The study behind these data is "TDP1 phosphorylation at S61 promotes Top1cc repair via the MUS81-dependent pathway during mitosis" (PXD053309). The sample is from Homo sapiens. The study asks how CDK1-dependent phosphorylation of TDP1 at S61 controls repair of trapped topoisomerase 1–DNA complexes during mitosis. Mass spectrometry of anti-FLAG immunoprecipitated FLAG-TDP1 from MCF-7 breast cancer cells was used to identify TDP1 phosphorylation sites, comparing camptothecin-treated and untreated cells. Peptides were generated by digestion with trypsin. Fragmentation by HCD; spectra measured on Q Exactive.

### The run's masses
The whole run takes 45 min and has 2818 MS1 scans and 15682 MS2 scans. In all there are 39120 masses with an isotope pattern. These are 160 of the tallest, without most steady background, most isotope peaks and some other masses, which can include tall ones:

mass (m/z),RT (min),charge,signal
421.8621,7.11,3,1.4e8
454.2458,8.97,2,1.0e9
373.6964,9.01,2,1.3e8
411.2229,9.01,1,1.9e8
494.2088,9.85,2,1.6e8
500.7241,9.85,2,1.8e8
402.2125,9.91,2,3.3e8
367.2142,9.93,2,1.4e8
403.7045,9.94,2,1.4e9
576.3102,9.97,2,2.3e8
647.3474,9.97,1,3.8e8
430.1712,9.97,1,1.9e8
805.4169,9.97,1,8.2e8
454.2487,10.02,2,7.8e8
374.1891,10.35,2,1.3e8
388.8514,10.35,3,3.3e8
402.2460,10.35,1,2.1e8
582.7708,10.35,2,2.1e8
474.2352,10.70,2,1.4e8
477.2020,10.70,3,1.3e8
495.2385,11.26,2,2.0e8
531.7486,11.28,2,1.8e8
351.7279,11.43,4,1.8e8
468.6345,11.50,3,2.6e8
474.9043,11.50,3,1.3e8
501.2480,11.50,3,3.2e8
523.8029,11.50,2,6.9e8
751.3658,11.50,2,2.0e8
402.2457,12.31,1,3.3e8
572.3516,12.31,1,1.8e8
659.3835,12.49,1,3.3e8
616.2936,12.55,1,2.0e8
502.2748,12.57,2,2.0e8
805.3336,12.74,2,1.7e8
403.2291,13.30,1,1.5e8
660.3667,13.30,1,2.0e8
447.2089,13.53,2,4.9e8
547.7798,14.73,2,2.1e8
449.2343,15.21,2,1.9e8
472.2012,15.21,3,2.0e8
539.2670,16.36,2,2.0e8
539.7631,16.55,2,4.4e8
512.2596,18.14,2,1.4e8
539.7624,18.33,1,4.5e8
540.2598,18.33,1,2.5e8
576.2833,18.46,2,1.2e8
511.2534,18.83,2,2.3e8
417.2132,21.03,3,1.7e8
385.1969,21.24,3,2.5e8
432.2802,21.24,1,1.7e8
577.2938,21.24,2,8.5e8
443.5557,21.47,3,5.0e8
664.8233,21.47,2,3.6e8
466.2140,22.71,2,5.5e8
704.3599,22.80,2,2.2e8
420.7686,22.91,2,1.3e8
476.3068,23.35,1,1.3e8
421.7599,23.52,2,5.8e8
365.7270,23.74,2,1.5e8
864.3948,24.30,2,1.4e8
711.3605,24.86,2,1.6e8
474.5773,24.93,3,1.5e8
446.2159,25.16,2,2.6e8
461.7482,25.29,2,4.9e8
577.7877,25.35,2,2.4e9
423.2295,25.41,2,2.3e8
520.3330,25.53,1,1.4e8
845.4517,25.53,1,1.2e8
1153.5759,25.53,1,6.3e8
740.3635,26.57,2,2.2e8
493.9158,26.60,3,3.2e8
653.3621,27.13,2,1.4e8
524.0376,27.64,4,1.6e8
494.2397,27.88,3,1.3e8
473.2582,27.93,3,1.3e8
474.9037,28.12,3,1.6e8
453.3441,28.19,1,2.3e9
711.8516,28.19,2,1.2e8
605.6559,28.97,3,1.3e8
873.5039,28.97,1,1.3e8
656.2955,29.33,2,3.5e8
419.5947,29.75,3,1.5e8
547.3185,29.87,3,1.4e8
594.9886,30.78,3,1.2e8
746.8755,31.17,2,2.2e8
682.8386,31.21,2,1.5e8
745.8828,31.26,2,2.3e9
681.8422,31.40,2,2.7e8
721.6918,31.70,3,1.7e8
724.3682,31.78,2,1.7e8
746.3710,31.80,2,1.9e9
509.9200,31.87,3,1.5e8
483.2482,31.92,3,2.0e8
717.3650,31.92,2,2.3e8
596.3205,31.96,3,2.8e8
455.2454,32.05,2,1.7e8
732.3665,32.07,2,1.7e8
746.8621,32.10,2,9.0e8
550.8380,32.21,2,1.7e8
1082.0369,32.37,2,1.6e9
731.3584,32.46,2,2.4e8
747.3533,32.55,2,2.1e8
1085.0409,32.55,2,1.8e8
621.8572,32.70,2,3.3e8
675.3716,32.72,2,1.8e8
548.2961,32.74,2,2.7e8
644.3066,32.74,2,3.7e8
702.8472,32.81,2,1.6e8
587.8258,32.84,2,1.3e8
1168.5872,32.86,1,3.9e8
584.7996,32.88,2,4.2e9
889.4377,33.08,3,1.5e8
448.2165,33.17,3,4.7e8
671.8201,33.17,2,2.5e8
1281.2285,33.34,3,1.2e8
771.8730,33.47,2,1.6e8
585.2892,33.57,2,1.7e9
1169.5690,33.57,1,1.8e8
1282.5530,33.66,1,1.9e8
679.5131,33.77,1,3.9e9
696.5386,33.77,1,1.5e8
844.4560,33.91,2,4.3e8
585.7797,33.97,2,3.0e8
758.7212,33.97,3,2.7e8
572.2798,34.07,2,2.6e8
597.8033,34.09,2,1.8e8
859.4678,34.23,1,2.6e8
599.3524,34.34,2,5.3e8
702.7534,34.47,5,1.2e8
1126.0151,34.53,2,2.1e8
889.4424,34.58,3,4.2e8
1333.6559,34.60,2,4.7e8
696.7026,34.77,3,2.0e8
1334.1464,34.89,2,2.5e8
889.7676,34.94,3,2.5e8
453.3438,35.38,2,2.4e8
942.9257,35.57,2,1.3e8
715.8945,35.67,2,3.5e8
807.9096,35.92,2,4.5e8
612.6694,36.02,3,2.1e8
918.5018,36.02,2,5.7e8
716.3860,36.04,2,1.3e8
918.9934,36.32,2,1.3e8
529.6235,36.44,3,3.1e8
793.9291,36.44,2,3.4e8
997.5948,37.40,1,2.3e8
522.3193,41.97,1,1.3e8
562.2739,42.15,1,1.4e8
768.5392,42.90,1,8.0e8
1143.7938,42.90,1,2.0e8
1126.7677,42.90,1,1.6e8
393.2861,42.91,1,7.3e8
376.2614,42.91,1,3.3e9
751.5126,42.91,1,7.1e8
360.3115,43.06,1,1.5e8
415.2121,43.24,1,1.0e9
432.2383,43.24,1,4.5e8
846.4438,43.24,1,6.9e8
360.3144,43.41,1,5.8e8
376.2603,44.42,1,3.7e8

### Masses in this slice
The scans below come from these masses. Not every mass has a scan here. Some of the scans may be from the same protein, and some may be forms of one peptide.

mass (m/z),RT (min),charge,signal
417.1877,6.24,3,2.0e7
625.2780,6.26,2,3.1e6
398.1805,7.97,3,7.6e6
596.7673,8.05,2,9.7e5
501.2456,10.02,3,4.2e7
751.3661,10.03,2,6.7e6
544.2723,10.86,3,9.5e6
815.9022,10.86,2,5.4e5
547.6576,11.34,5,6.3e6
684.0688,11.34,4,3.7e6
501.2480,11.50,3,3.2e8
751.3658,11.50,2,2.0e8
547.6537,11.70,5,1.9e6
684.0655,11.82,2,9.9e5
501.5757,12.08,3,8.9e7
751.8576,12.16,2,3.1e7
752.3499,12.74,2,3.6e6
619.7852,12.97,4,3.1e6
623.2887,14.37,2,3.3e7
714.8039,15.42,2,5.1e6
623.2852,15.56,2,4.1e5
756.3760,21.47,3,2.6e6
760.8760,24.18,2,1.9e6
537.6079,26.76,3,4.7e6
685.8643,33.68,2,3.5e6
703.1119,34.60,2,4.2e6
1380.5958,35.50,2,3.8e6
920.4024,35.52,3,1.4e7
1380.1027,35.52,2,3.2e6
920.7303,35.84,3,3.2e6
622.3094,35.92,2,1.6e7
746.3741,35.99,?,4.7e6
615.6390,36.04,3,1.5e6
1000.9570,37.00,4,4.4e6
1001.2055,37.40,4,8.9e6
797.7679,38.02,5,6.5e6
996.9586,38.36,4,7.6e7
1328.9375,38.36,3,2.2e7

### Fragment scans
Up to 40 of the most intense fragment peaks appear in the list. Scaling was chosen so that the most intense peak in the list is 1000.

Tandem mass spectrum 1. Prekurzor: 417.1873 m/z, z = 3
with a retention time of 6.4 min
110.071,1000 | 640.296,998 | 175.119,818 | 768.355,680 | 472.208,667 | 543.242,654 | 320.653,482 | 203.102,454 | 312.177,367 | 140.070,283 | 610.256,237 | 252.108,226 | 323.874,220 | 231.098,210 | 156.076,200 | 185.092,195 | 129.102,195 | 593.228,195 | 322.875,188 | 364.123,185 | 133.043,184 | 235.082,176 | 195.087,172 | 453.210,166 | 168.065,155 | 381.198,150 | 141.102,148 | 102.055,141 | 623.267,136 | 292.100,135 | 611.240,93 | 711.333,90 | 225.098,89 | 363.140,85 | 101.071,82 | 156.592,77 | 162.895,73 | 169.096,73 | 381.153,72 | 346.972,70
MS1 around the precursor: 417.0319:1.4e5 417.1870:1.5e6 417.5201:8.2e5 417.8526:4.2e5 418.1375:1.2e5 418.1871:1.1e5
Candidate: TENHGAPAC(cam)HR
P(correct): 0.99
Source protein: Tyrosyl-DNA phosphodiesterase 1 (TDP1, Q9NUW8)
Marked peaks:
imm E	102.055
imm H	110.071
imm C(cam)	133.043
AP-CO internal	141.102
y2++	156.592
AP internal	169.096
y1	175.119
HG internal	195.087
a2	203.102
b2	231.098
NH internal	252.108
y2	312.177
y5++	320.653
ENH-H2O internal	363.140
ENH internal	381.153
y8++	453.210
y3	472.208
y4	543.242
b6-NH3	593.228
b6	610.256
y5-NH3	623.267
y5	640.296
y6	711.333
y7	768.355

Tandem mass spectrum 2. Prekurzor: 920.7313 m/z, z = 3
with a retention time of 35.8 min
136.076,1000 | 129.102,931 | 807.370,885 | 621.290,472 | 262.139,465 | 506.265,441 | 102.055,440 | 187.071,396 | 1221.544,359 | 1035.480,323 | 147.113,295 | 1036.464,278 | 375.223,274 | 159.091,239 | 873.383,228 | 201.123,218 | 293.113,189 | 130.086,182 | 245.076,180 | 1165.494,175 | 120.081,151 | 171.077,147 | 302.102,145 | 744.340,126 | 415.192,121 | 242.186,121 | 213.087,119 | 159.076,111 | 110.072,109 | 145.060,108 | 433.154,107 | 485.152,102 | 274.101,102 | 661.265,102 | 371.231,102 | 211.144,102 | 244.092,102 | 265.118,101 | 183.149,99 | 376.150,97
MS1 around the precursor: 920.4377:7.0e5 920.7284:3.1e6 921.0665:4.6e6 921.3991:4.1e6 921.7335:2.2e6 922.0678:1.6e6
Candidate: LKEEEDEYETSGEGQ(deam)DIWDMLDK
P(correct): 0.90
Source protein: Tyrosyl-DNA phosphodiesterase 1 (TDP1, Q9NUW8)
Marked peaks:
imm E	102.055
y1-H2O	129.102
y1-NH3	130.086
imm Y	136.076
SG internal	145.060
y1	147.113
GE-CO internal	159.076
imm W	159.091
GE internal	187.071
b2	242.186
GEG internal	244.092
ED internal	245.076
y2	262.139
EY-CO internal	265.118
SGE internal	274.101
EY internal	293.113
b3	371.231
y3	375.223
WDM internal	433.154
y4	506.265
y5	621.290
b6	744.340
y6	807.370
b7	873.383
y8	1035.480
b9	1165.494
y10	1221.544

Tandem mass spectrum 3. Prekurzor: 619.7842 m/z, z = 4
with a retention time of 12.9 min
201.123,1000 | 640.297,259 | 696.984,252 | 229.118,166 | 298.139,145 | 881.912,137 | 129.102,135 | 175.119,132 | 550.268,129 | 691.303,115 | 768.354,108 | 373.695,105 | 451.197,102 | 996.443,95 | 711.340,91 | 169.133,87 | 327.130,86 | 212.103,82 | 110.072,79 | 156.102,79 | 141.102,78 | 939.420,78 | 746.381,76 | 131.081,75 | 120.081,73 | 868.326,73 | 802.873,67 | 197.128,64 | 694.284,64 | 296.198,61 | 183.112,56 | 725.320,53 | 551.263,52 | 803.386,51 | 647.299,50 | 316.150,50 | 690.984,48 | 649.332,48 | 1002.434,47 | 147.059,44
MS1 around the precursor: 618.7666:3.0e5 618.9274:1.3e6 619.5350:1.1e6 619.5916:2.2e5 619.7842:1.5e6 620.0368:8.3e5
Candidate: DISAPNDGTAQRTENHGAPAC(cam)HR selected as M+1
P(correct): 0.95
Source protein: Tyrosyl-DNA phosphodiesterase 1 (TDP1, Q9NUW8)
Marked peaks:
imm H	110.072
y1	175.119
a2	201.123
PN internal	212.103
b2	229.118
b3-H2O	298.139
b3	316.150
PND internal	327.130
y5	640.297
y19+++	696.984
y6	711.340
y7	768.354
y14++	802.873
y16++	881.912
y17++	939.420
y18++	996.443
y9-NH3	1002.434

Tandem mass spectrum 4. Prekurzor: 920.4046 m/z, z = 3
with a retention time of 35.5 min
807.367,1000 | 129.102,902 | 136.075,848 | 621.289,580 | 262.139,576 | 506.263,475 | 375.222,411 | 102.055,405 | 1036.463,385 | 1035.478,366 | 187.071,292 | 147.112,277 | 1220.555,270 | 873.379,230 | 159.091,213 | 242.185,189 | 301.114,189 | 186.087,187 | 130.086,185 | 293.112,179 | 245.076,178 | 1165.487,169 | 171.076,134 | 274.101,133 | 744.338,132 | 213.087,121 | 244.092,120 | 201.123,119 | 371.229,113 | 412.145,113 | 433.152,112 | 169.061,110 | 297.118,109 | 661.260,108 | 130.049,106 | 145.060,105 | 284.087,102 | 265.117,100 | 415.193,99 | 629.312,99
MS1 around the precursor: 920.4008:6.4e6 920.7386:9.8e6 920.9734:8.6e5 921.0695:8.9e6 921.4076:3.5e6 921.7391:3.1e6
Relative to scan 2, this peptide measures about 0.98 Da lighter. Recurring here: scan 2's b9, y1, y2, y3, y4, y5, y6 and y8. Moved by the same mass: that scan's y10 to 1220.555.
Candidate: LKEEEDEYETSGEGQDIWDMLDK
P(correct): 0.99
Source protein: Tyrosyl-DNA phosphodiesterase 1 (TDP1, Q9NUW8)
Marked peaks:
imm E	102.055
y1-H2O	129.102
y1-NH3	130.086
imm Y	136.075
SG internal	145.060
y1	147.112
imm W	159.091
GE-H2O internal	169.061
GQ internal	186.087
GE internal	187.071
b2	242.185
QD internal	244.092
ED internal	245.076
y2	262.139
EY-CO internal	265.117
SGE internal	274.101
EY internal	293.112
GQD internal	301.114
b3	371.229
y3	375.222
DIW internal	415.193
WDM internal	433.152
y4	506.263
y5	621.289
b5	629.312
b6	744.338
y6	807.367
b7	873.379
y8	1035.478
b9	1165.487
y10	1220.555

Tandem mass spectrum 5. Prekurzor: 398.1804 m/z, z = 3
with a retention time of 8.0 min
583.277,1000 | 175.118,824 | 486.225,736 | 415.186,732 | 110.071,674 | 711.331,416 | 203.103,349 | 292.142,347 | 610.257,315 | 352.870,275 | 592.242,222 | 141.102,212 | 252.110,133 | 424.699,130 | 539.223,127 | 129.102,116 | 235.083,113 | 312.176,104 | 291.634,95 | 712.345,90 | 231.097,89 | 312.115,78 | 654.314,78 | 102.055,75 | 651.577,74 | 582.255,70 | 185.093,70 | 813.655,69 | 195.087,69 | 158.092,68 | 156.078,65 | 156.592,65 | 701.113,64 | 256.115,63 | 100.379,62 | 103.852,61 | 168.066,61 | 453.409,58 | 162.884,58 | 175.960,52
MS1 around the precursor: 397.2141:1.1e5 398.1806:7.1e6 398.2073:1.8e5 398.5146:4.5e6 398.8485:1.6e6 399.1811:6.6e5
Against scan 1, this peptide measures about 57.02 Da lighter. Recurring here: scan 1's b2, b6, y1, y2 and y2++. Shifted by that mass, divided by the ion's charge: that scan's y3 to 415.186, y4 to 486.225, y5 to 583.277, y5++ to 292.142, y6 to 654.314.
Candidate: TENHGAPACHR
P(correct): 0.99
Source protein: Tyrosyl-DNA phosphodiesterase 1 (TDP1, Q9NUW8)
Marked peaks:
imm E	102.055
imm H	110.071
y2++	156.592
y1-NH3	158.092
y1	175.118
HG internal	195.087
a2	203.103
b2	231.097
NH internal	252.110
y5++	292.142
y2	312.176
y3	415.186
y8++	424.699
y4	486.225
b5	539.223
y5	583.277
b6-H2O	592.242
b6	610.257
y6	654.314
y7	711.331

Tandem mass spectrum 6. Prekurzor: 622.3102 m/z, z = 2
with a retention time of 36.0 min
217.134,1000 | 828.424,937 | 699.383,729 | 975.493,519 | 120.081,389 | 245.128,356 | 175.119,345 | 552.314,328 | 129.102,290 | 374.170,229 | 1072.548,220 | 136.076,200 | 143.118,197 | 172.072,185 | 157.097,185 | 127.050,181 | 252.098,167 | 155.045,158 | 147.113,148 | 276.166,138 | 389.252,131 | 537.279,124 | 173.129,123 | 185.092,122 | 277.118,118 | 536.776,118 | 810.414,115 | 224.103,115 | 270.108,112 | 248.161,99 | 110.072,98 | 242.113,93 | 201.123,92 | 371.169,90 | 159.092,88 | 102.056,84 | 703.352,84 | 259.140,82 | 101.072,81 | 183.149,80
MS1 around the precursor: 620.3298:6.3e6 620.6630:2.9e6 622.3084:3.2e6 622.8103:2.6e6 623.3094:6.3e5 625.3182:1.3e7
Candidate: GNPFQ(deam)FYLTR
P(correct): 0.99
Source protein: Tyrosyl-DNA phosphodiesterase 1 (TDP1, Q9NUW8)
Marked peaks:
imm F	120.081
imm Y	136.076
b2-NH3	155.045
b2	172.072
y1	175.119
PF-CO internal	217.134
PF internal	245.128
b3-NH3	252.098
y2-NH3	259.140
y2	276.166
FQ(deam) internal	277.118
PFQ(deam) internal	374.170
y3	389.252
y8++	536.776
y8++ iso1	537.279
y4	552.314
y5	699.383
y6-H2O	810.414
y6	828.424
y7	975.493
y8	1072.548

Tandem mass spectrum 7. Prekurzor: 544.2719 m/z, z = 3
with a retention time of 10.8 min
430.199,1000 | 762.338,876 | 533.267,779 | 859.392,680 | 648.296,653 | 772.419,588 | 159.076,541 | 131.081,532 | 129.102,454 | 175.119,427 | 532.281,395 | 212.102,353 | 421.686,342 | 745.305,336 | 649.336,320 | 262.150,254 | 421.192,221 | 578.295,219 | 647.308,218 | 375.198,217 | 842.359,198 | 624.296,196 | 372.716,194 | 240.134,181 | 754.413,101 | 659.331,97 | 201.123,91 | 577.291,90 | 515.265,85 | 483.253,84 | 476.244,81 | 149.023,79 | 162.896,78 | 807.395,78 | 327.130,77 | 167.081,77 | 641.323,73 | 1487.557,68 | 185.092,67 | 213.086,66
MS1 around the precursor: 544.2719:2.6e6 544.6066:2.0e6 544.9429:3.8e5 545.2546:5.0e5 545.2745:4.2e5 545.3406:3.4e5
Candidate: KEKDISAPNDGTAQ(deam)R
P(correct): 0.98
Source protein: Tyrosyl-DNA phosphodiesterase 1 (TDP1, Q9NUW8)
Marked peaks:
SA-CO internal	131.081
SA internal	159.076
y1	175.119
IS internal	201.123
PN internal	212.102
b2-H2O	240.134
PND internal	327.130
y3	375.198
y8-H2O++	421.192
y8-NH3++	421.686
y8++	430.199
y4	476.244
b4-H2O	483.253
y5	533.267
y6	648.296
y7-NH3	745.305
b7-H2O	754.413
y7	762.338
b7	772.419
y8-NH3	842.359
y8	859.392

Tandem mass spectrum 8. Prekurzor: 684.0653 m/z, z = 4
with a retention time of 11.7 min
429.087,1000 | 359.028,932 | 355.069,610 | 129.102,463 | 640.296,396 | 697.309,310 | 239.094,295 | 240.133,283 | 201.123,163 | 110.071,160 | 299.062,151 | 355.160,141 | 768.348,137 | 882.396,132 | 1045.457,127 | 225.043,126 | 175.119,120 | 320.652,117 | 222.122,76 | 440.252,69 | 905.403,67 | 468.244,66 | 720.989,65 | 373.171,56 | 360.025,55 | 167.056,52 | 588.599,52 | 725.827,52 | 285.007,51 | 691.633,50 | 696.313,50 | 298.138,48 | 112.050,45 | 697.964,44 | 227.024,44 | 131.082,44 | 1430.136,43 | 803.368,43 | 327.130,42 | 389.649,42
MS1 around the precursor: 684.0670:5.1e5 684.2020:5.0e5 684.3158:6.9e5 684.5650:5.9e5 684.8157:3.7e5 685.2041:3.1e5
Relative to scan 1, the neutral mass is about 1483.69 Da heavier. Shared peaks include that scan's y1, y5, y5++ and y7.
Candidate: EKDISAPNDGTAQ(deam)RTENHGAPAC(cam)HR
P(correct): 0.50
Next best: EKDISAPNDGTAQRTEN(deam)HGAPAC(cam)HR [0.35]
The peaks do not settle the modification site.
Source protein: Tyrosyl-DNA phosphodiesterase 1 (TDP1, Q9NUW8)
Marked peaks for the first candidate:
imm H	110.071
y1	175.119
b2-H2O	240.133
y5++	320.652
PND internal	327.130
b3-H2O	355.160
b3	373.171
b4-H2O	468.244
y16+++	588.599
y5	640.296
y19+++	697.309
y20+++	720.989
y7	768.348
y14++	803.368
y16++	882.396
y8	905.403
y19++	1045.457

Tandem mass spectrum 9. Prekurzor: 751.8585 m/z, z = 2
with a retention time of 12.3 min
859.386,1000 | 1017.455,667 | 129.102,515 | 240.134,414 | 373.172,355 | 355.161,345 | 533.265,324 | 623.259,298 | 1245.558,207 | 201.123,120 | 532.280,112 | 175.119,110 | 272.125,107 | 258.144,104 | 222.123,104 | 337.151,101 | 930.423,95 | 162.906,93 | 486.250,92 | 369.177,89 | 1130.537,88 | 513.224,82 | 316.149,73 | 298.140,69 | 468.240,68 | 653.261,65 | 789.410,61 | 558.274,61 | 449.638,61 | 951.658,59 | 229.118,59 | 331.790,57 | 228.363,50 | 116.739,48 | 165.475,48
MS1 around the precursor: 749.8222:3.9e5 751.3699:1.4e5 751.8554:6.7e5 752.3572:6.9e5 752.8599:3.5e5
Against scan 7, the neutral mass is about 128.09 Da lighter. Recurring here: that scan's y1, y5 and y8.
Candidate: EKDISAPNDGTAQ(deam)R
P(correct): 0.85
Next best: EKDISAPN(deam)DGTAQR [0.05]
The peaks do not settle the modification site.
Source protein: Tyrosyl-DNA phosphodiesterase 1 (TDP1, Q9NUW8)
Marked peaks for the first candidate:
y1	175.119
IS internal	201.123
DI internal	229.118
b2-H2O	240.134
b2	258.144
DIS-H2O internal	298.140
DIS internal	316.149
b3-H2O	355.161
b3	373.172
b4-H2O	468.240
b4	486.250
y5	533.265
y8	859.386
y9	930.423
y10	1017.455
y11	1130.537
y12	1245.558

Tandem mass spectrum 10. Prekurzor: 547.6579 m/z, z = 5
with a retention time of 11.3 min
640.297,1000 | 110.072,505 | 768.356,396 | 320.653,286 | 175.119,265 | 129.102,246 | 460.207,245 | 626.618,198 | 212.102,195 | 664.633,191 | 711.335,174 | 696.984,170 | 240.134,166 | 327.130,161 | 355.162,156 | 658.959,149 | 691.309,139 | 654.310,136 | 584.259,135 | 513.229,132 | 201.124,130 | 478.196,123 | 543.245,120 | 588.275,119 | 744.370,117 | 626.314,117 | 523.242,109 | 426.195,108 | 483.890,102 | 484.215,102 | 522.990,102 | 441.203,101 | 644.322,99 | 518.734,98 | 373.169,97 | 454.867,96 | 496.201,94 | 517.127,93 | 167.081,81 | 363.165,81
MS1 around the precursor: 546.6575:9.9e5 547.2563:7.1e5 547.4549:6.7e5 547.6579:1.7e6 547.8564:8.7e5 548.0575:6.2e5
Candidate: EKDISAPNDGTAQRTENHGAPAC(cam)HR selected as M+2
P(correct): 0.80
Source protein: Tyrosyl-DNA phosphodiesterase 1 (TDP1, Q9NUW8), if the peptide is right
Marked peaks:
imm H	110.072
y1	175.119
IS internal	201.124
PN internal	212.102
b2-H2O	240.134
y5++	320.653
PND internal	327.130
b3-H2O	355.162
b3	373.169
y4	543.245
y16+++	588.275
b6-H2O	626.314
y17+++	626.618
y5	640.297
b6	644.322
y18+++	664.633
y19+++	696.984
y6	711.335
y7	768.356

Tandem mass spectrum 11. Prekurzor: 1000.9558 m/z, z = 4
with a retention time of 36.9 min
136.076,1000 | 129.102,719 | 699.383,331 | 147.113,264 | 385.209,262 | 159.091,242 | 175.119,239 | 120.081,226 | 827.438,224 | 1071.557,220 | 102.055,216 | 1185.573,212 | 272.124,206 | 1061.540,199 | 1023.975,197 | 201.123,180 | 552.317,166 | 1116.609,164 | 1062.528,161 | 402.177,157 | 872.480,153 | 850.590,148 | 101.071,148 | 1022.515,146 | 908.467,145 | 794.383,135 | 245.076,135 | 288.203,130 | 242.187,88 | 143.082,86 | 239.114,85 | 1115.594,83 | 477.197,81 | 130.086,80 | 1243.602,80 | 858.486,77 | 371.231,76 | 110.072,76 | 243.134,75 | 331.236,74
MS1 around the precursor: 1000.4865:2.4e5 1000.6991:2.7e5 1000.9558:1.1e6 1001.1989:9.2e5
Candidate: LKEEEDEYETSGEGQDIWDM(ox)LDKGNPFQFYLTR selected as M+2
P(correct): 0.70
Next best: LKEEEDEYETSGEGQDIWDM(ox)LDKGN(deam)PFQFYLTR selected as M+1 [0.15]
The 1 Da shift has two readings: isotope or deamidation.
Source protein: Tyrosyl-DNA phosphodiesterase 1 (TDP1, Q9NUW8)
Marked peaks for the first candidate:
imm Q	101.071
imm E	102.055
imm F	120.081
imm Y	136.076
imm W	159.091
y1	175.119
b2	242.187
b3	371.231
y4	552.317
y5	699.383
y6	827.438
y16++	1023.975
y8	1071.557

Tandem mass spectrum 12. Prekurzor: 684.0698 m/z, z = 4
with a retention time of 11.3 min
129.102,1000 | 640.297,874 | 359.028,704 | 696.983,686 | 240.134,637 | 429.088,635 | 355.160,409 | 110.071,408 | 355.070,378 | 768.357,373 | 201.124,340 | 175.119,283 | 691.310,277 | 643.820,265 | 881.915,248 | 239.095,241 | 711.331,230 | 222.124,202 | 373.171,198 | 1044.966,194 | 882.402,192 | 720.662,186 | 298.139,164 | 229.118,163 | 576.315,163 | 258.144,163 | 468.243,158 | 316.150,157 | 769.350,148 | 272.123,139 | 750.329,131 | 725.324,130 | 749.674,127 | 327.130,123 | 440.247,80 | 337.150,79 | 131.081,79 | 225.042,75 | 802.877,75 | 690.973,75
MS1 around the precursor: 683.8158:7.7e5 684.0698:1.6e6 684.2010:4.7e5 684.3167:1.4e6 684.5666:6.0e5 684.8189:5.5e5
Candidate: EKDISAPNDGTAQRTENHGAPAC(cam)HR selected as M+1
P(correct): 0.98
Source protein: Tyrosyl-DNA phosphodiesterase 1 (TDP1, Q9NUW8)
Marked peaks:
imm H	110.071
y1	175.119
IS internal	201.124
DI internal	229.118
b2-H2O	240.134
b2	258.144
y4++	272.123
DIS-H2O internal	298.139
DIS internal	316.150
PND internal	327.130
b3-H2O	355.160
b3	373.171
b4-H2O	468.243
y5	640.297
y19+++	696.983
y6	711.331
y20+++	720.662
y21+++	749.674
y7	768.357
y14++	802.877
y16++	881.915
y19++	1044.966

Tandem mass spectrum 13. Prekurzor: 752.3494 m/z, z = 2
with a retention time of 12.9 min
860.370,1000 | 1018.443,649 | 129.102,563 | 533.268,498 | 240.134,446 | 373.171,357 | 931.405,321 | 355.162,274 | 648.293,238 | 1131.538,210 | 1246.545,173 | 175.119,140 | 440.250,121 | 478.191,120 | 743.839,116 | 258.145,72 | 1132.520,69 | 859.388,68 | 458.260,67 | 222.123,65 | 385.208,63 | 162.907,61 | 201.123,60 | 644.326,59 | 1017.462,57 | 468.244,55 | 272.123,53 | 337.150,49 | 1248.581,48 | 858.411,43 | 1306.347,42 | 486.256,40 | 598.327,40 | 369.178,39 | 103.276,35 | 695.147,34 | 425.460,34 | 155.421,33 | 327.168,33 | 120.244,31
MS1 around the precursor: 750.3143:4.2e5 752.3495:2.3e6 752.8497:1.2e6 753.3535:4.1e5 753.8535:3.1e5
Compared with scan 9, this peptide measures about 0.98 Da heavier. Shared peaks include that scan's b2, b3, b4, y1 and y5. Shifted by that mass: that scan's y8 to 860.370, y9 to 931.405, y10 to 1018.443, y11 to 1131.538, y12 to 1246.545.
Candidate: EKDISAPN(deam)DGTAQ(deam)R
P(correct): 0.98
Source protein: Tyrosyl-DNA phosphodiesterase 1 (TDP1, Q9NUW8)
Marked peaks:
y1	175.119
IS internal	201.123
b2-H2O	240.134
b2	258.145
b3-H2O	355.162
b3	373.171
a4	458.260
b4-H2O	468.244
b4	486.256
y5	533.268
b6	644.326
y6	648.293
parent-NH3++	743.839
y8	860.370
y9	931.405
y10	1018.443
y11	1131.538
y12	1246.545

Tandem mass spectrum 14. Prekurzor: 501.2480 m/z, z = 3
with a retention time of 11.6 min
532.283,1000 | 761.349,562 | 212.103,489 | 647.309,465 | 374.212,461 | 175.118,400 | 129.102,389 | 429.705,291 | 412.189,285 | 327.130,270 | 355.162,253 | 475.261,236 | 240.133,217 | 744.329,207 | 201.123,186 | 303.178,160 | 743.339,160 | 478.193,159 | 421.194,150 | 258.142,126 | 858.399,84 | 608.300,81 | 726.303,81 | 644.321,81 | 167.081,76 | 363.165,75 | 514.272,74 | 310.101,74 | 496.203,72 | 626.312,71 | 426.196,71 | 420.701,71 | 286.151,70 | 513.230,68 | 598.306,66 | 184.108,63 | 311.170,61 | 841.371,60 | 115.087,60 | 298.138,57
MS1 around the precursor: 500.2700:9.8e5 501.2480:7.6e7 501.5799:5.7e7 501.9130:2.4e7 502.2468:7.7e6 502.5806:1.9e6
Compared with scan 9, this peptide measures about 0.98 Da lighter. The peaks in common include scan 9's b2 and y1. Shifted by that mass: that scan's y5 to 532.283, y8 to 858.399.
Candidate: EKDISAPNDGTAQR
P(correct): 0.99
Source protein: Tyrosyl-DNA phosphodiesterase 1 (TDP1, Q9NUW8)
Marked peaks:
y1	175.118
PN-CO internal	184.108
IS internal	201.123
PN internal	212.103
b2-H2O	240.133
b2	258.142
y2-NH3	286.151
y2	303.178
PND internal	327.130
b3-H2O	355.162
y3	374.212
y8-H2O++	420.701
y8-NH3++	421.194
y8++	429.705
y4	475.261
y5-H2O	514.272
y5	532.283
b6-H2O	626.312
b6	644.321
y6	647.309
y7-H2O	743.339
y7-NH3	744.329
y7	761.349
y8-NH3	841.371
y8	858.399

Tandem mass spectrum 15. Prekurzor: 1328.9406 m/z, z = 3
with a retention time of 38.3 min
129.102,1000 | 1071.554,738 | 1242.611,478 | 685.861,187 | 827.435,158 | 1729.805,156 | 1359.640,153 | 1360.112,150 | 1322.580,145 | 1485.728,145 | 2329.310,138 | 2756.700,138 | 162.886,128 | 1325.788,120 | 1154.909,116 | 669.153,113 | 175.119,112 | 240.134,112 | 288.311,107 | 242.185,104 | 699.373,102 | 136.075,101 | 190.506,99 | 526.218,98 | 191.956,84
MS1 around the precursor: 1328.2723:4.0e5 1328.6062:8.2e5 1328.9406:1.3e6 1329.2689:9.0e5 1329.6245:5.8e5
Candidate: LKEEEDEYETSGEGQDIWDMLDKGNPFQFYLTR selected as M+2
P(correct): 0.85
Source protein: Tyrosyl-DNA phosphodiesterase 1 (TDP1, Q9NUW8)
Marked peaks:
imm Y	136.075
y1	175.119
b2	242.185
y11++	685.861
y5	699.373
y6	827.435
y8	1071.554
y10	1242.611
parent-NH3+++	1322.580
y12	1485.728

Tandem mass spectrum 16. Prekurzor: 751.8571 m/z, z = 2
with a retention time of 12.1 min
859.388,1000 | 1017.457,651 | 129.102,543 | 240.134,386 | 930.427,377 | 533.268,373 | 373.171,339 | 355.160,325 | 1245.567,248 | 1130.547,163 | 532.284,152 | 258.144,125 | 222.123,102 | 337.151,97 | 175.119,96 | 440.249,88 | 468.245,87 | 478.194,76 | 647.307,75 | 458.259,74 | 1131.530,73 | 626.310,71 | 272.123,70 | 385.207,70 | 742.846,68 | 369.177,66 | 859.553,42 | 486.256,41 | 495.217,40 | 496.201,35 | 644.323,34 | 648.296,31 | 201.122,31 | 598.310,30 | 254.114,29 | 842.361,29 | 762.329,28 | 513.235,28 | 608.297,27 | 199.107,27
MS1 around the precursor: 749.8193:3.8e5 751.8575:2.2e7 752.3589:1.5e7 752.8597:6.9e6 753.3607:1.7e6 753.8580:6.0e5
The same precursor as scan 9 and at about the same time. Recurring here: scan 9's b4, y1, y5, y8, y9, y10, y11 and y12.
Candidate: EKDISAPNDGTAQ(deam)R
P(correct): 0.70
Next best: EKDISAPN(deam)DGTAQR [0.25]
The peaks do not settle the modification site.
Source protein: Tyrosyl-DNA phosphodiesterase 1 (TDP1, Q9NUW8)
Marked peaks for the first candidate:
y1	175.119
IS internal	201.122
b2-H2O	240.134
b2	258.144
b3-H2O	355.160
b3	373.171
a4	458.259
b4-H2O	468.245
b4	486.256
y5	533.268
b6-H2O	626.310
b6	644.323
y6	648.296
parent-H2O++	742.846
y8-NH3	842.361
y8	859.388
y9	930.427
y10	1017.457
y11	1130.547
y12	1245.567

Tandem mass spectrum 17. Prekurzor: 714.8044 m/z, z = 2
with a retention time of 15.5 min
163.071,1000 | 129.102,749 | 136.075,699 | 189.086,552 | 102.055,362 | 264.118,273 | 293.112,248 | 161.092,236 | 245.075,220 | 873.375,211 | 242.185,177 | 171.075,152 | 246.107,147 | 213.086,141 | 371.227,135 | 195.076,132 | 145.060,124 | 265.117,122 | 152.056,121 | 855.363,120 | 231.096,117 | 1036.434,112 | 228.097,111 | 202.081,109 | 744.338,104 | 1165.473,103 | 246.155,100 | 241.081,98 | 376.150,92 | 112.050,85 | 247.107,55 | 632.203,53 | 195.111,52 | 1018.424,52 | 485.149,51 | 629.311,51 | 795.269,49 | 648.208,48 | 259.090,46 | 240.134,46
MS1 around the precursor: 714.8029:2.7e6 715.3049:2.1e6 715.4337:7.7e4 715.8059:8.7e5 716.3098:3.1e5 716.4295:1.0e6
Compared with scan 4, the neutral mass is about 1330.60 Da lighter. Recurring here: scan 4's b2, b3, b5, b6 and b7.
Candidate: LKEEEDEYETSG
P(correct): 0.99
Source protein: Tyrosyl-DNA phosphodiesterase 1 (TDP1, Q9NUW8)
Marked peaks:
imm E	102.055
imm Y	136.075
y2-H2O	145.060
TS-CO internal	161.092
y2	163.071
TS-H2O internal	171.075
TS internal	189.086
ET-H2O internal	213.086
ET internal	231.096
EE-H2O internal	241.081
b2	242.185
ED internal	245.075
y3-H2O	246.107
EE internal	259.090
y3	264.118
EY-CO internal	265.117
EY internal	293.112
b3	371.227
b5	629.311
b6	744.338
b7-H2O	855.363
b7	873.375
b8-H2O	1018.424
b8	1036.434

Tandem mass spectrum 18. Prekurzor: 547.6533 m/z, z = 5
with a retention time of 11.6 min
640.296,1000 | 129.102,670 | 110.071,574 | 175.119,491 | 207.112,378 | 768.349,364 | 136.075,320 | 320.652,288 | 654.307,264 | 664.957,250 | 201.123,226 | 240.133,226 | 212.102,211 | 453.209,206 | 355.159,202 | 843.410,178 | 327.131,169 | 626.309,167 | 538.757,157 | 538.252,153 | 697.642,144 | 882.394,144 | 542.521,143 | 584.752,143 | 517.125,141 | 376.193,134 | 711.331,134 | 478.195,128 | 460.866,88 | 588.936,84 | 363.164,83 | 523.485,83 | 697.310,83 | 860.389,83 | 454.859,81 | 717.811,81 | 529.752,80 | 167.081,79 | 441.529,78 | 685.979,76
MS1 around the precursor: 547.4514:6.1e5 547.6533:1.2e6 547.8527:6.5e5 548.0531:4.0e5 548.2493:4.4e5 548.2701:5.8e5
Candidate: EKDISAPNDGTAQ(deam)RTENHGAPAC(cam)HR selected as M+1
P(correct): 0.60
Next best: EKDISAPN(deam)DGTAQRTENHGAPAC(cam)HR selected as M+1 [0.20]; EKDISAPN(deam)DGTAQ(deam)RTENHGAPAC(cam)HR [0.05]
The 1 Da shift has two readings: isotope or deamidation.
Source protein: Tyrosyl-DNA phosphodiesterase 1 (TDP1, Q9NUW8)
Marked peaks for the first candidate:
imm H	110.071
y1	175.119
IS internal	201.123
PN internal	212.102
b2-H2O	240.133
y5++	320.652
PND internal	327.131
b3-H2O	355.159
y8++	453.209
b6-H2O	626.309
y5	640.296
y18+++	664.957
y19+++	697.310
y19+++ iso1	697.642
y6	711.331
y7	768.349
y16++	882.394

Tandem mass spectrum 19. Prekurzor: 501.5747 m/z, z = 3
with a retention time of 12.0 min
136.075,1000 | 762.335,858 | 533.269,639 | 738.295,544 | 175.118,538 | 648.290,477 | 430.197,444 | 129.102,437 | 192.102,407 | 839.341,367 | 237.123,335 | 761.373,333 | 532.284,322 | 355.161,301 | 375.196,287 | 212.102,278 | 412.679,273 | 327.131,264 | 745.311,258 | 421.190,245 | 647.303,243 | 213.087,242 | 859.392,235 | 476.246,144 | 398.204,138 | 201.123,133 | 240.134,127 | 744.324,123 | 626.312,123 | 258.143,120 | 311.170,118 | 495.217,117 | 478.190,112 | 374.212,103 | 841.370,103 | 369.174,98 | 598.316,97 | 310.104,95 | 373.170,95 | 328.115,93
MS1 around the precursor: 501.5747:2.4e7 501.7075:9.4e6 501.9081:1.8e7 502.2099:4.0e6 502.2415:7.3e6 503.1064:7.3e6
Same neutral mass as scan 9, at another charge and at about the same time. Recurring here: scan 9's b2, b3, y1, y5 and y8.
Candidate: EKDISAPNDGTAQ(deam)R
P(correct): 0.95
Source protein: Tyrosyl-DNA phosphodiesterase 1 (TDP1, Q9NUW8)
Marked peaks:
y1	175.118
IS internal	201.123
PN internal	212.102
b2-H2O	240.134
b2	258.143
PND internal	327.131
b3-H2O	355.161
b3	373.170
y3	375.196
y8-H2O++	421.190
y8++	430.197
y4	476.246
y5	533.269
b6-H2O	626.312
y6	648.290
y7-H2O	744.324
y7-NH3	745.311
y7	762.335
y8-H2O	841.370
y8	859.392

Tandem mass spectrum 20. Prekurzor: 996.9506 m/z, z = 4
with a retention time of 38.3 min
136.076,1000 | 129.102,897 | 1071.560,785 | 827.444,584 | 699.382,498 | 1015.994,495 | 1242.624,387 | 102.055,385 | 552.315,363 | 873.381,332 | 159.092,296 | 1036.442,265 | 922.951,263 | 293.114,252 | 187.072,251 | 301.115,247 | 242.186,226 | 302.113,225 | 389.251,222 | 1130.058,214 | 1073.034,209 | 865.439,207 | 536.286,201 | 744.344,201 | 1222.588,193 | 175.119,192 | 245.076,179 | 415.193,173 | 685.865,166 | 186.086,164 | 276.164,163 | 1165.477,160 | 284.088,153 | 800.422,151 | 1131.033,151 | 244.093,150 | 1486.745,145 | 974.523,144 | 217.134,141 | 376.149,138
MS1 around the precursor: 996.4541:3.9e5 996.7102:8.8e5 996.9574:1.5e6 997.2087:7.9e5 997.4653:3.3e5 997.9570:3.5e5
Candidate: LKEEEDEYETSGEGQDIWDMLDKGNPFQFYLTR selected as M+2
P(correct): 0.90
Next best: LKEEEDEYETSGEGQ(deam)DIWDMLDKGNPFQFYLTR selected as M+1 [0.05]
The 1 Da shift has two readings: isotope or deamidation.
Source protein: Tyrosyl-DNA phosphodiesterase 1 (TDP1, Q9NUW8)
Marked peaks for the first candidate:
imm E	102.055
imm Y	136.076
imm W	159.092
y1	175.119
GQ internal	186.086
GE internal	187.072
b2	242.186
QD internal	244.093
ED internal	245.076
y2	276.164
EY internal	293.114
GQD internal	301.115
WD internal	302.113
y3	389.251
DKGN internal	415.193
y8++	536.286
y4	552.315
y11++	685.865
y5	699.382
b6	744.344
y6	827.444
y14++	865.439
b7	873.381
y15++	922.951
y16++	1015.994
b8	1036.442
y8	1071.560
y18++	1130.058
b9	1165.477
y20++	1222.588
y10	1242.624

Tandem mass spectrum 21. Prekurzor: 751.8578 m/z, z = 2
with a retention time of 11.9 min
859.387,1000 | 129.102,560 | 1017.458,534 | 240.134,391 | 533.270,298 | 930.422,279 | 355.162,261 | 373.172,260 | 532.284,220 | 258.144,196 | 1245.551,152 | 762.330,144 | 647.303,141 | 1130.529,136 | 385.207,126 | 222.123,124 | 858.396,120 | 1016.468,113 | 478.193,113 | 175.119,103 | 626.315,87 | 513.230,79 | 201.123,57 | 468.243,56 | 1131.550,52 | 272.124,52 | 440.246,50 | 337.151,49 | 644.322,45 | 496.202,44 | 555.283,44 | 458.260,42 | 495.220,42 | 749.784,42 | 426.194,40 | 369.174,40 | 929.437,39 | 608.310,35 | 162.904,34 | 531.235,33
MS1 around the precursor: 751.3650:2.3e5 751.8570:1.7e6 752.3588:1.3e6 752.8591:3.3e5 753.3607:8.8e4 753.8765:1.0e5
Same neutral mass as scan 19, in a different charge state and at about the same time. A modification may sit on another residue here, which would move the fragments between the two sites. Shared peaks include scan 19's b2, b3, y1, y7 and y8.
Candidate: EKDISAPN(deam)DGTAQR
P(correct): 0.95
Source protein: Tyrosyl-DNA phosphodiesterase 1 (TDP1, Q9NUW8)
Marked peaks:
y1	175.119
IS internal	201.123
b2-H2O	240.134
b2	258.144
b3-H2O	355.162
b3	373.172
b4-H2O	468.243
y5	532.284
b5-H2O	555.283
b6-H2O	626.315
b6	644.322
y6	647.303
y7	762.330
y8	859.387
y9	930.422
y10	1017.458
y11	1130.529
y12	1245.551

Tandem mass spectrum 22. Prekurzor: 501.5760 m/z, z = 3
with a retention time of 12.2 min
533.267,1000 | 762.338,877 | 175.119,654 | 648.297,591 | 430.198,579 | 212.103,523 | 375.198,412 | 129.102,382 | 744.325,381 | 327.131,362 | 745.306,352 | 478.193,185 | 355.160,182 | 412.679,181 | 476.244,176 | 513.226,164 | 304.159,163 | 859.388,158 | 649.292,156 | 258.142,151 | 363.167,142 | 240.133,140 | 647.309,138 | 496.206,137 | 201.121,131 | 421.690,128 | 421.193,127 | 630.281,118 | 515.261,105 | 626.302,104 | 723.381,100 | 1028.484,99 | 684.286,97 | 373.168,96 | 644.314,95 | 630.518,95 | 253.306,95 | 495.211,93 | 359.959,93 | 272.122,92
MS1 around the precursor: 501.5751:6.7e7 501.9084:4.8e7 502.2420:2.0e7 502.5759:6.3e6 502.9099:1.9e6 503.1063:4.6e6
The same neutral mass as scan 9, in a different charge state and at about the same time. Recurring here: scan 9's b2, b3, y1, y5 and y8.
Candidate: EKDISAPNDGTAQ(deam)R
P(correct): 0.99
Source protein: Tyrosyl-DNA phosphodiesterase 1 (TDP1, Q9NUW8)
Marked peaks:
y1	175.119
IS internal	201.121
PN internal	212.103
b2-H2O	240.133
b2	258.142
y2	304.159
PND internal	327.131
b3-H2O	355.160
b3	373.168
y3	375.198
y8-H2O++	421.193
y8-NH3++	421.690
y8++	430.198
y4	476.244
y5-H2O	515.261
y5	533.267
y6-H2O	630.281
b6	644.314
y6	648.297
y7-H2O	744.325
y7-NH3	745.306
y7	762.338
y8	859.388

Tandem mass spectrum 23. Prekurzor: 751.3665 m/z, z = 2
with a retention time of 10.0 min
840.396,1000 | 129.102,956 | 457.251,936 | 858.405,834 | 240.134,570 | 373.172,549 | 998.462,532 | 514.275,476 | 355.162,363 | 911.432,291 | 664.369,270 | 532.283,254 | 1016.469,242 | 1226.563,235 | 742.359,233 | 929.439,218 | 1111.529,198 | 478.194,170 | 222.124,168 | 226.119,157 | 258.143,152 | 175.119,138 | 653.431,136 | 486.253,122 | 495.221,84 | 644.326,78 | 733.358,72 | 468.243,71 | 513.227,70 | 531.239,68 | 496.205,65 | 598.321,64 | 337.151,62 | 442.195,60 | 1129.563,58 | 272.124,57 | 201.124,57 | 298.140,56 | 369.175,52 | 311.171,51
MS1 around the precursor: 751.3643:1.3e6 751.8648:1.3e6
Same neutral mass as scan 14, at another charge, but 2 min earlier. Recurring here: that scan's b2, b6, y1, y5 and y8.
Candidate: EKDISAPNDGTAQR
P(correct): 0.99
Source protein: Tyrosyl-DNA phosphodiesterase 1 (TDP1, Q9NUW8)
Marked peaks:
y1	175.119
IS internal	201.124
b2-H2O	240.134
b2	258.143
b3-H2O	355.162
b3	373.172
y4-H2O	457.251
b4-H2O	468.243
b4	486.253
y5-H2O	514.275
y5	532.283
b6	644.326
parent-H2O++	742.359
y8-H2O	840.396
y8	858.405
y9-H2O	911.432
y9	929.439
y10-H2O	998.462
y10	1016.469
y11-H2O	1111.529
y11	1129.563
y12-H2O	1226.563

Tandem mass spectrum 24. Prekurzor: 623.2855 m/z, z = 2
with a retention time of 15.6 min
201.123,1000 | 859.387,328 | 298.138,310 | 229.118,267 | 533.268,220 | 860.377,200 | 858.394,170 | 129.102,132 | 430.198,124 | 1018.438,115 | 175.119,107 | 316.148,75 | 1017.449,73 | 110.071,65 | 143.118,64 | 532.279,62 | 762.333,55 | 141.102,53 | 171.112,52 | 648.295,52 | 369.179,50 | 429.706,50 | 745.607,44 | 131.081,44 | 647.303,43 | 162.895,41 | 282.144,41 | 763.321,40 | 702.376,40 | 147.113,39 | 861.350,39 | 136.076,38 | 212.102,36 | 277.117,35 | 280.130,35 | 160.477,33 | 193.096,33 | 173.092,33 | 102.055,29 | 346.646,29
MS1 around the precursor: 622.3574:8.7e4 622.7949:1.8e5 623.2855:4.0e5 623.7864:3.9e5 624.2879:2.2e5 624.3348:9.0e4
Against scan 21, this peptide measures about 257.14 Da lighter. Shared peaks include scan 21's y1, y7, y8 and y10.
Candidate: DISAPNDGTAQ(deam)R
P(correct): 0.85
Next best: DISAPN(deam)DGTAQR [0.10]
The peaks do not settle the modification site.
Source protein: Tyrosyl-DNA phosphodiesterase 1 (TDP1, Q9NUW8)
Marked peaks for the first candidate:
TA internal	173.092
y1	175.119
a2	201.123
PN internal	212.102
b2	229.118
b3-H2O	298.138
b3	316.148
b4-H2O	369.179
y8++	430.198
y5	533.268
y6	648.295
y7	762.333
y8	859.387
y10	1017.449

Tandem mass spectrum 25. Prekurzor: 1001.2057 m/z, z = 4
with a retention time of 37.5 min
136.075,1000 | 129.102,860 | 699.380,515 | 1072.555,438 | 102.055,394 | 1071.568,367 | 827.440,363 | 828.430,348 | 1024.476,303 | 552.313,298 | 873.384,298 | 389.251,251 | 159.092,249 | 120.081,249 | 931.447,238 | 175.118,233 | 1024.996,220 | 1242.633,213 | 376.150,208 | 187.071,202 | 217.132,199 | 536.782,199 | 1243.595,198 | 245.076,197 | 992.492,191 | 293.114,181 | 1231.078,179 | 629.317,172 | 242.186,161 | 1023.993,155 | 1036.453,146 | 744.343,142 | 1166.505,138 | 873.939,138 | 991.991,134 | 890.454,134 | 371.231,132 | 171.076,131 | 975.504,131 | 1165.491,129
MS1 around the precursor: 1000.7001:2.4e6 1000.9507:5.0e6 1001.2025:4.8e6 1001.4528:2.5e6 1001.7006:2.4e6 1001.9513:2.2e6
Candidate: LKEEEDEYETSGEGQDIWDM(ox)LDKGNPFQ(deam)FYLTR selected as M+2
P(correct): 0.45
Next best: LKEEEDEYETSGEGQDIWDM(ox)LDKGN(deam)PFQFYLTR selected as M+2 [0.30]; LKEEEDEYETSGEGQDIWDM(ox)LDKGNPFQFYLTR selected as M+3 [0.10]
The 1 Da shift has two readings: isotope or deamidation.
Source protein: Tyrosyl-DNA phosphodiesterase 1 (TDP1, Q9NUW8)
Marked peaks for the first candidate:
imm E	102.055
imm F	120.081
imm Y	136.075
imm W	159.092
y1	175.118
GE internal	187.071
b2	242.186
ED internal	245.076
EY internal	293.114
b3	371.231
y3	389.251
y8++	536.782
y4	552.313
b5	629.317
y5	699.380
b6	744.343
y6	828.430
b7	873.384
y14++	873.939
y15++	931.447
y7	975.504
y16-CH4SO++	992.492
y16++	1024.476
b8	1036.453
y8	1072.555
b9	1165.491
y20++	1231.078
y10	1243.595

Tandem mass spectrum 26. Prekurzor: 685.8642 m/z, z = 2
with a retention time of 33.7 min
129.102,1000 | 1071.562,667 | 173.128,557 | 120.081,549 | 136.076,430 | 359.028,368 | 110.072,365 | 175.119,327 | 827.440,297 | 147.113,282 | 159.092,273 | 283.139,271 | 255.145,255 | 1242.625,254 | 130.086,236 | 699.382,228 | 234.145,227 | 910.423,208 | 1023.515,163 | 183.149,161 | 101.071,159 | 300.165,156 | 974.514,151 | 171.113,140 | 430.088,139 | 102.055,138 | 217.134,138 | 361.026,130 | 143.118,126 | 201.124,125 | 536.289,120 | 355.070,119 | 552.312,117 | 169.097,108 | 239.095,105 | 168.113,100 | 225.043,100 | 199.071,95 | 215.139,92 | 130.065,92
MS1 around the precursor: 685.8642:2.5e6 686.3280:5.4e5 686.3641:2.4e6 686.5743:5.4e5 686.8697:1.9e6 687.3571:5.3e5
Compared with scan 6, this peptide measures about 127.11 Da heavier. Shared peaks include scan 6's y1, y4 and y5.
Candidate: KGNPFQFYLTR
P(correct): 0.99
Source protein: Tyrosyl-DNA phosphodiesterase 1 (TDP1, Q9NUW8)
Marked peaks:
imm Q	101.071
imm F	120.081
imm Y	136.076
b2-H2O	168.113
b2-NH3	169.097
y1	175.119
b3-NH3	283.139
b3	300.165
y8++	536.289
y4	552.312
y5	699.382
y6	827.440
y7	974.514
y8	1071.562
y10	1242.625

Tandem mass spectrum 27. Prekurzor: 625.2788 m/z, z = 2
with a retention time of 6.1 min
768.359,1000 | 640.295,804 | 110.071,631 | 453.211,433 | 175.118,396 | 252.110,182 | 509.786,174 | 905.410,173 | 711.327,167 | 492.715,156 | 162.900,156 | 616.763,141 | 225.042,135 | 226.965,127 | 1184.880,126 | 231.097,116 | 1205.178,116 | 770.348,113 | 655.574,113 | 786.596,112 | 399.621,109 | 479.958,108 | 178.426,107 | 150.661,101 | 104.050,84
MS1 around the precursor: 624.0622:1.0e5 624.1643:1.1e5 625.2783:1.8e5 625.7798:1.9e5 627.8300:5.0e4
The same neutral mass as scan 1, in a different charge state and at about the same time. Shared peaks include scan 1's b2, y1, y5, y6, y7 and y8++.
Candidate: TENHGAPAC(cam)HR
P(correct): 0.99
Source protein: Tyrosyl-DNA phosphodiesterase 1 (TDP1, Q9NUW8)
Marked peaks:
imm H	110.071
y1	175.118
b2	231.097
NH internal	252.110
y8++	453.211
parent-NH3++	616.763
y5	640.295
y6	711.327
y7	768.359
y8	905.410

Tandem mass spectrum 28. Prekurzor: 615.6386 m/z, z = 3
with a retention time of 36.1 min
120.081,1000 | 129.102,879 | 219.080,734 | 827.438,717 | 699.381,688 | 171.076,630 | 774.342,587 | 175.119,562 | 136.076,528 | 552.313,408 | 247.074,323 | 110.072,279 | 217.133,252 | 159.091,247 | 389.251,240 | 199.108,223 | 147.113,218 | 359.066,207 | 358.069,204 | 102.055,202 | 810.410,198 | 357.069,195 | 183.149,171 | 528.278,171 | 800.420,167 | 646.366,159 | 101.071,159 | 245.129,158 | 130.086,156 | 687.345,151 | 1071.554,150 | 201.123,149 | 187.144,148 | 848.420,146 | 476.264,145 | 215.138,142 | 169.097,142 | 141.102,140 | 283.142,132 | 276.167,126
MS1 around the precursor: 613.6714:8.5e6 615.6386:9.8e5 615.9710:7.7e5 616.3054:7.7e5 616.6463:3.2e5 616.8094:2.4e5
Compared with scan 26, this peptide measures about 474.18 Da heavier. Shared peaks include that scan's y1, y4, y5, y6 and y8. Shifted by that mass: that scan's b3 to 774.342 (b7 here).
Candidate: DMLDKGNPFQFYLTR
P(correct): 0.99
Source protein: Tyrosyl-DNA phosphodiesterase 1 (TDP1, Q9NUW8)
Marked peaks:
imm Q	101.071
imm F	120.081
imm Y	136.076
y1	175.119
LT-CO internal	187.144
LT internal	215.138
PF-CO internal	217.133
a2	219.080
PF internal	245.129
b2	247.074
y2	276.167
y3	389.251
y4	552.313
y5	699.381
b7	774.342
y6-NH3	810.410
y6	827.438
y8	1071.554

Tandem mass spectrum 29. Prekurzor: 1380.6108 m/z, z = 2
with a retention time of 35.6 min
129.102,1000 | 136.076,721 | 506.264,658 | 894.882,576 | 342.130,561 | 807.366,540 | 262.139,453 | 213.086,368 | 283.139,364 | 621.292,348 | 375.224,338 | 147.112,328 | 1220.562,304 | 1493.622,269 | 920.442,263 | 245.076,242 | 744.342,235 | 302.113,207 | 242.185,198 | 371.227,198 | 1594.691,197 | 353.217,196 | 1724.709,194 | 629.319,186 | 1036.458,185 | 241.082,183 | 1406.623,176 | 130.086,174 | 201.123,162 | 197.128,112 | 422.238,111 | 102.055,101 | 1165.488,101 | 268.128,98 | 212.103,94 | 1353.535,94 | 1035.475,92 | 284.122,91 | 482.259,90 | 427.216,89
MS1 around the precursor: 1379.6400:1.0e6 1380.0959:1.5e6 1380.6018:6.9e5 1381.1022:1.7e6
Candidate: LKEEEDEYETSGEGQDIWDMLDK selected as M+1
P(correct): 0.90
Source protein: Tyrosyl-DNA phosphodiesterase 1 (TDP1, Q9NUW8)
Marked peaks:
imm E	102.055
y1-H2O	129.102
y1-NH3	130.086
imm Y	136.076
y1	147.112
b2	242.185
ED internal	245.076
y2	262.139
WD internal	302.113
b3-H2O	353.217
b3	371.227
y3	375.224
b4-H2O	482.259
y4	506.264
y5	621.292
b5	629.319
b6	744.342
y6	807.366
y7	920.442
y8	1035.475
b8	1036.458
b9	1165.488
y10	1220.562
y12	1406.623
y14	1594.691
b15	1724.709

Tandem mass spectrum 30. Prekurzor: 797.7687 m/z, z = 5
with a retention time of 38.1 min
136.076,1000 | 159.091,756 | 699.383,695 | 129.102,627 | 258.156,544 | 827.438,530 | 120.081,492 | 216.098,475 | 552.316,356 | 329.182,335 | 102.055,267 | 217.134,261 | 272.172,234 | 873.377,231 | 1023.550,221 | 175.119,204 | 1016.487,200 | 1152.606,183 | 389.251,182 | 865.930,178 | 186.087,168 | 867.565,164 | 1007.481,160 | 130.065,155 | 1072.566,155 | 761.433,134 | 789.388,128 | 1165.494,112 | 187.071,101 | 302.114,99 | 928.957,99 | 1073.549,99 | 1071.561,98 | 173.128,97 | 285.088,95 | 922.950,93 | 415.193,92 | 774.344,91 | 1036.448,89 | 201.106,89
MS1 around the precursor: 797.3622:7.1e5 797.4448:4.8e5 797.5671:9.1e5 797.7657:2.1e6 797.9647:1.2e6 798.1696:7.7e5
Candidate: LKEEEDEYETSGEGQDIWDMLDKGN(deam)PFQFYLTR selected as M+1
P(correct): 0.60
Next best: LKEEEDEYETSGEGQDIWDMLDKGNPFQFYLTR selected as M+2 [0.25]
The 1 Da shift has two readings: isotope or deamidation.
Source protein: Tyrosyl-DNA phosphodiesterase 1 (TDP1, Q9NUW8)
Marked peaks for the first candidate:
imm E	102.055
imm F	120.081
imm Y	136.076
imm W	159.091
y1	175.119
GQ internal	186.087
GE internal	187.071
y2-H2O	258.156
WD internal	302.114
y3	389.251
y4	552.316
y5	699.383
y6	827.438
y14++	865.930
b7	873.377
y16-H2O++	1007.481
y16++	1016.487
b8	1036.448
y8	1071.561
y8 iso1	1072.566
b9	1165.494

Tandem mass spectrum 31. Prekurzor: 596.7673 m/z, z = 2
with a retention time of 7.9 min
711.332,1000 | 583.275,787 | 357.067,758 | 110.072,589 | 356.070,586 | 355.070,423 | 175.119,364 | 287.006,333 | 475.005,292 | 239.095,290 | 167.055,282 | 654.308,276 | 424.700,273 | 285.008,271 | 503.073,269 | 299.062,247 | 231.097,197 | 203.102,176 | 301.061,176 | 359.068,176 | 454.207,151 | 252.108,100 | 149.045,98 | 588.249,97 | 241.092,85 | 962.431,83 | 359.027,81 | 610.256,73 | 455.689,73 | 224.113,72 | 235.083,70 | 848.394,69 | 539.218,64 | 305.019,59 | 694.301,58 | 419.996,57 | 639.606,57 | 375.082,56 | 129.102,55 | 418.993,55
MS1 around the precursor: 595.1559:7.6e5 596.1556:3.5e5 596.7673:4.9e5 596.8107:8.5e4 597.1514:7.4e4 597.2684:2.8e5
The same neutral mass as scan 5, in a different charge state and at about the same time. The peaks in common include that scan's b2, b5, b6, y1, y5, y6, y7 and y8++.
Candidate: TENHGAPACHR
P(correct): 0.99
Source protein: Tyrosyl-DNA phosphodiesterase 1 (TDP1, Q9NUW8)
Marked peaks:
imm H	110.072
y1	175.119
a2	203.102
NH-CO internal	224.113
b2	231.097
NH internal	252.108
y8++	424.700
b5	539.218
y5	583.275
parent-NH3++	588.249
b6	610.256
y6	654.308
y7-NH3	694.301
y7	711.332
y8	848.394
y9	962.431

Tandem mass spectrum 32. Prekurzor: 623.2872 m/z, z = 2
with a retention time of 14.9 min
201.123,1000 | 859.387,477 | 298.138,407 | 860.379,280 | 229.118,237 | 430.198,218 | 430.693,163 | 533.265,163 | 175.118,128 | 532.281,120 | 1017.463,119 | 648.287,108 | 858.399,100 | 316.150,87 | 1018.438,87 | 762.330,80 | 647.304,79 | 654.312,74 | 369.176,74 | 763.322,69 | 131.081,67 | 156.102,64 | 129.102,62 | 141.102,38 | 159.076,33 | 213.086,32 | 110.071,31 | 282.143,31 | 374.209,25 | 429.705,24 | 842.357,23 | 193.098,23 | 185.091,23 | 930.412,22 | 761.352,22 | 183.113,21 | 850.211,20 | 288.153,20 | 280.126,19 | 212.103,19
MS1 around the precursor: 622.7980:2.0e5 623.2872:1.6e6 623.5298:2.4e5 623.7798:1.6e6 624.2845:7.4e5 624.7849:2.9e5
The same precursor as scan 24. A modification may sit on another residue here, which would move the fragments between the two sites. The peaks in common include that scan's b2, b3, y1, y7, y8, y8++ and y10.
Candidate: DISAPN(deam)DGTAQR
P(correct): 0.60
Next best: DISAPNDGTAQ(deam)R [0.30]
The peaks do not settle the modification site.
Source protein: Tyrosyl-DNA phosphodiesterase 1 (TDP1, Q9NUW8)
Marked peaks for the first candidate:
SA-CO internal	131.081
SA internal	159.076
y1	175.118
PN(deam)-CO internal	185.091
a2	201.123
PN(deam) internal	213.086
b2	229.118
a3	288.153
b3-H2O	298.138
b3	316.150
b4-H2O	369.176
y3	374.209
y8++	430.198
y5	532.281
y6	647.304
y7	762.330
y8-NH3	842.357
y8	859.387
y9	930.412
y10	1017.463

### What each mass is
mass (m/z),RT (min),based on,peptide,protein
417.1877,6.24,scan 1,TENHGAPAC(cam)HR,TDP1
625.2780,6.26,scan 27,TENHGAPAC(cam)HR,TDP1
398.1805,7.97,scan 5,TENHGAPACHR,TDP1
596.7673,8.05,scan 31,TENHGAPACHR,TDP1
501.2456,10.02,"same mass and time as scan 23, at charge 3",EKDISAPNDGTAQR,TDP1
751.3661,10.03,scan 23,EKDISAPNDGTAQR,TDP1
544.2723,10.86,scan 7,KEKDISAPNDGTAQ(deam)R,TDP1
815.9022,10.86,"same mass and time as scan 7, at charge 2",KEKDISAPNDGTAQ(deam)R,TDP1
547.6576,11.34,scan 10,EKDISAPNDGTAQRTENHGAPAC(cam)HR selected as M+2 (uncertain),"TDP1, if the peptide is right"
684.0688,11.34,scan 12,EKDISAPNDGTAQRTENHGAPAC(cam)HR selected as M+1,TDP1
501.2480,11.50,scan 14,EKDISAPNDGTAQR,TDP1
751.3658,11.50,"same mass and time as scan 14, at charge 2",EKDISAPNDGTAQR,TDP1
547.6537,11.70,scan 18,EKDISAPNDGTAQ(deam)RTENHGAPAC(cam)HR selected as M+1 (uncertain),TDP1
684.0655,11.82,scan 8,EKDISAPNDGTAQ(deam)RTENHGAPAC(cam)HR (site uncertain),TDP1
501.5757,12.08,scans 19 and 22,EKDISAPNDGTAQ(deam)R,TDP1
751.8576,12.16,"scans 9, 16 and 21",EKDISAPN(deam)DGTAQR,TDP1
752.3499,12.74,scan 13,EKDISAPN(deam)DGTAQ(deam)R,TDP1
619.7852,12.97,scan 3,DISAPNDGTAQRTENHGAPAC(cam)HR selected as M+1,TDP1
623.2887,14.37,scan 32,DISAPN(deam)DGTAQR (site uncertain),TDP1
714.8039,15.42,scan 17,LKEEEDEYETSG,TDP1
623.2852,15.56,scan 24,DISAPNDGTAQ(deam)R (site uncertain),TDP1
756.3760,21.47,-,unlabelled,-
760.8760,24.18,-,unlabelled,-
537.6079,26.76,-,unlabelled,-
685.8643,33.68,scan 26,KGNPFQFYLTR,TDP1
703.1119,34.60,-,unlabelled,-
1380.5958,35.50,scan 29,LKEEEDEYETSGEGQDIWDMLDK selected as M+1,TDP1
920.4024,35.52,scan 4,LKEEEDEYETSGEGQDIWDMLDK,TDP1
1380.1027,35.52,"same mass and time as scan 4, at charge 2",LKEEEDEYETSGEGQDIWDMLDK,TDP1
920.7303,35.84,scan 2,LKEEEDEYETSGEGQ(deam)DIWDMLDK,TDP1
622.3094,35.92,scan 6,GNPFQ(deam)FYLTR,TDP1
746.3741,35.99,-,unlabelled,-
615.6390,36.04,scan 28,DMLDKGNPFQFYLTR,TDP1
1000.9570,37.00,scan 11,LKEEEDEYETSGEGQDIWDM(ox)LDKGNPFQFYLTR selected as M+2 (uncertain),TDP1
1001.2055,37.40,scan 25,LKEEEDEYETSGEGQDIWDM(ox)LDKGNPFQ(deam)FYLTR selected as M+2 (uncertain),TDP1
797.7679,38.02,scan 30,LKEEEDEYETSGEGQDIWDMLDKGN(deam)PFQFYLTR selected as M+1 (uncertain),TDP1
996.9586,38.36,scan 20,LKEEEDEYETSGEGQDIWDMLDKGNPFQFYLTR selected as M+2,TDP1
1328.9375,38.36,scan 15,LKEEEDEYETSGEGQDIWDMLDKGNPFQFYLTR selected as M+2,TDP1

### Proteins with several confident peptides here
- Scans 1, 2, 3, 4, 5, 6, 7, 8, 9, 11, 12, 13, 14, 15, 16, 17, 18, 19, 20, 21, 22, 23, 24, 25, 26, 27, 28, 29, 30, 31 and 32: 12 peptides of Tyrosyl-DNA phosphodiesterase 1 (TDP1, Q9NUW8). These scans cover residues 112-170 of its 608 residues. Scan 10 may belong here too.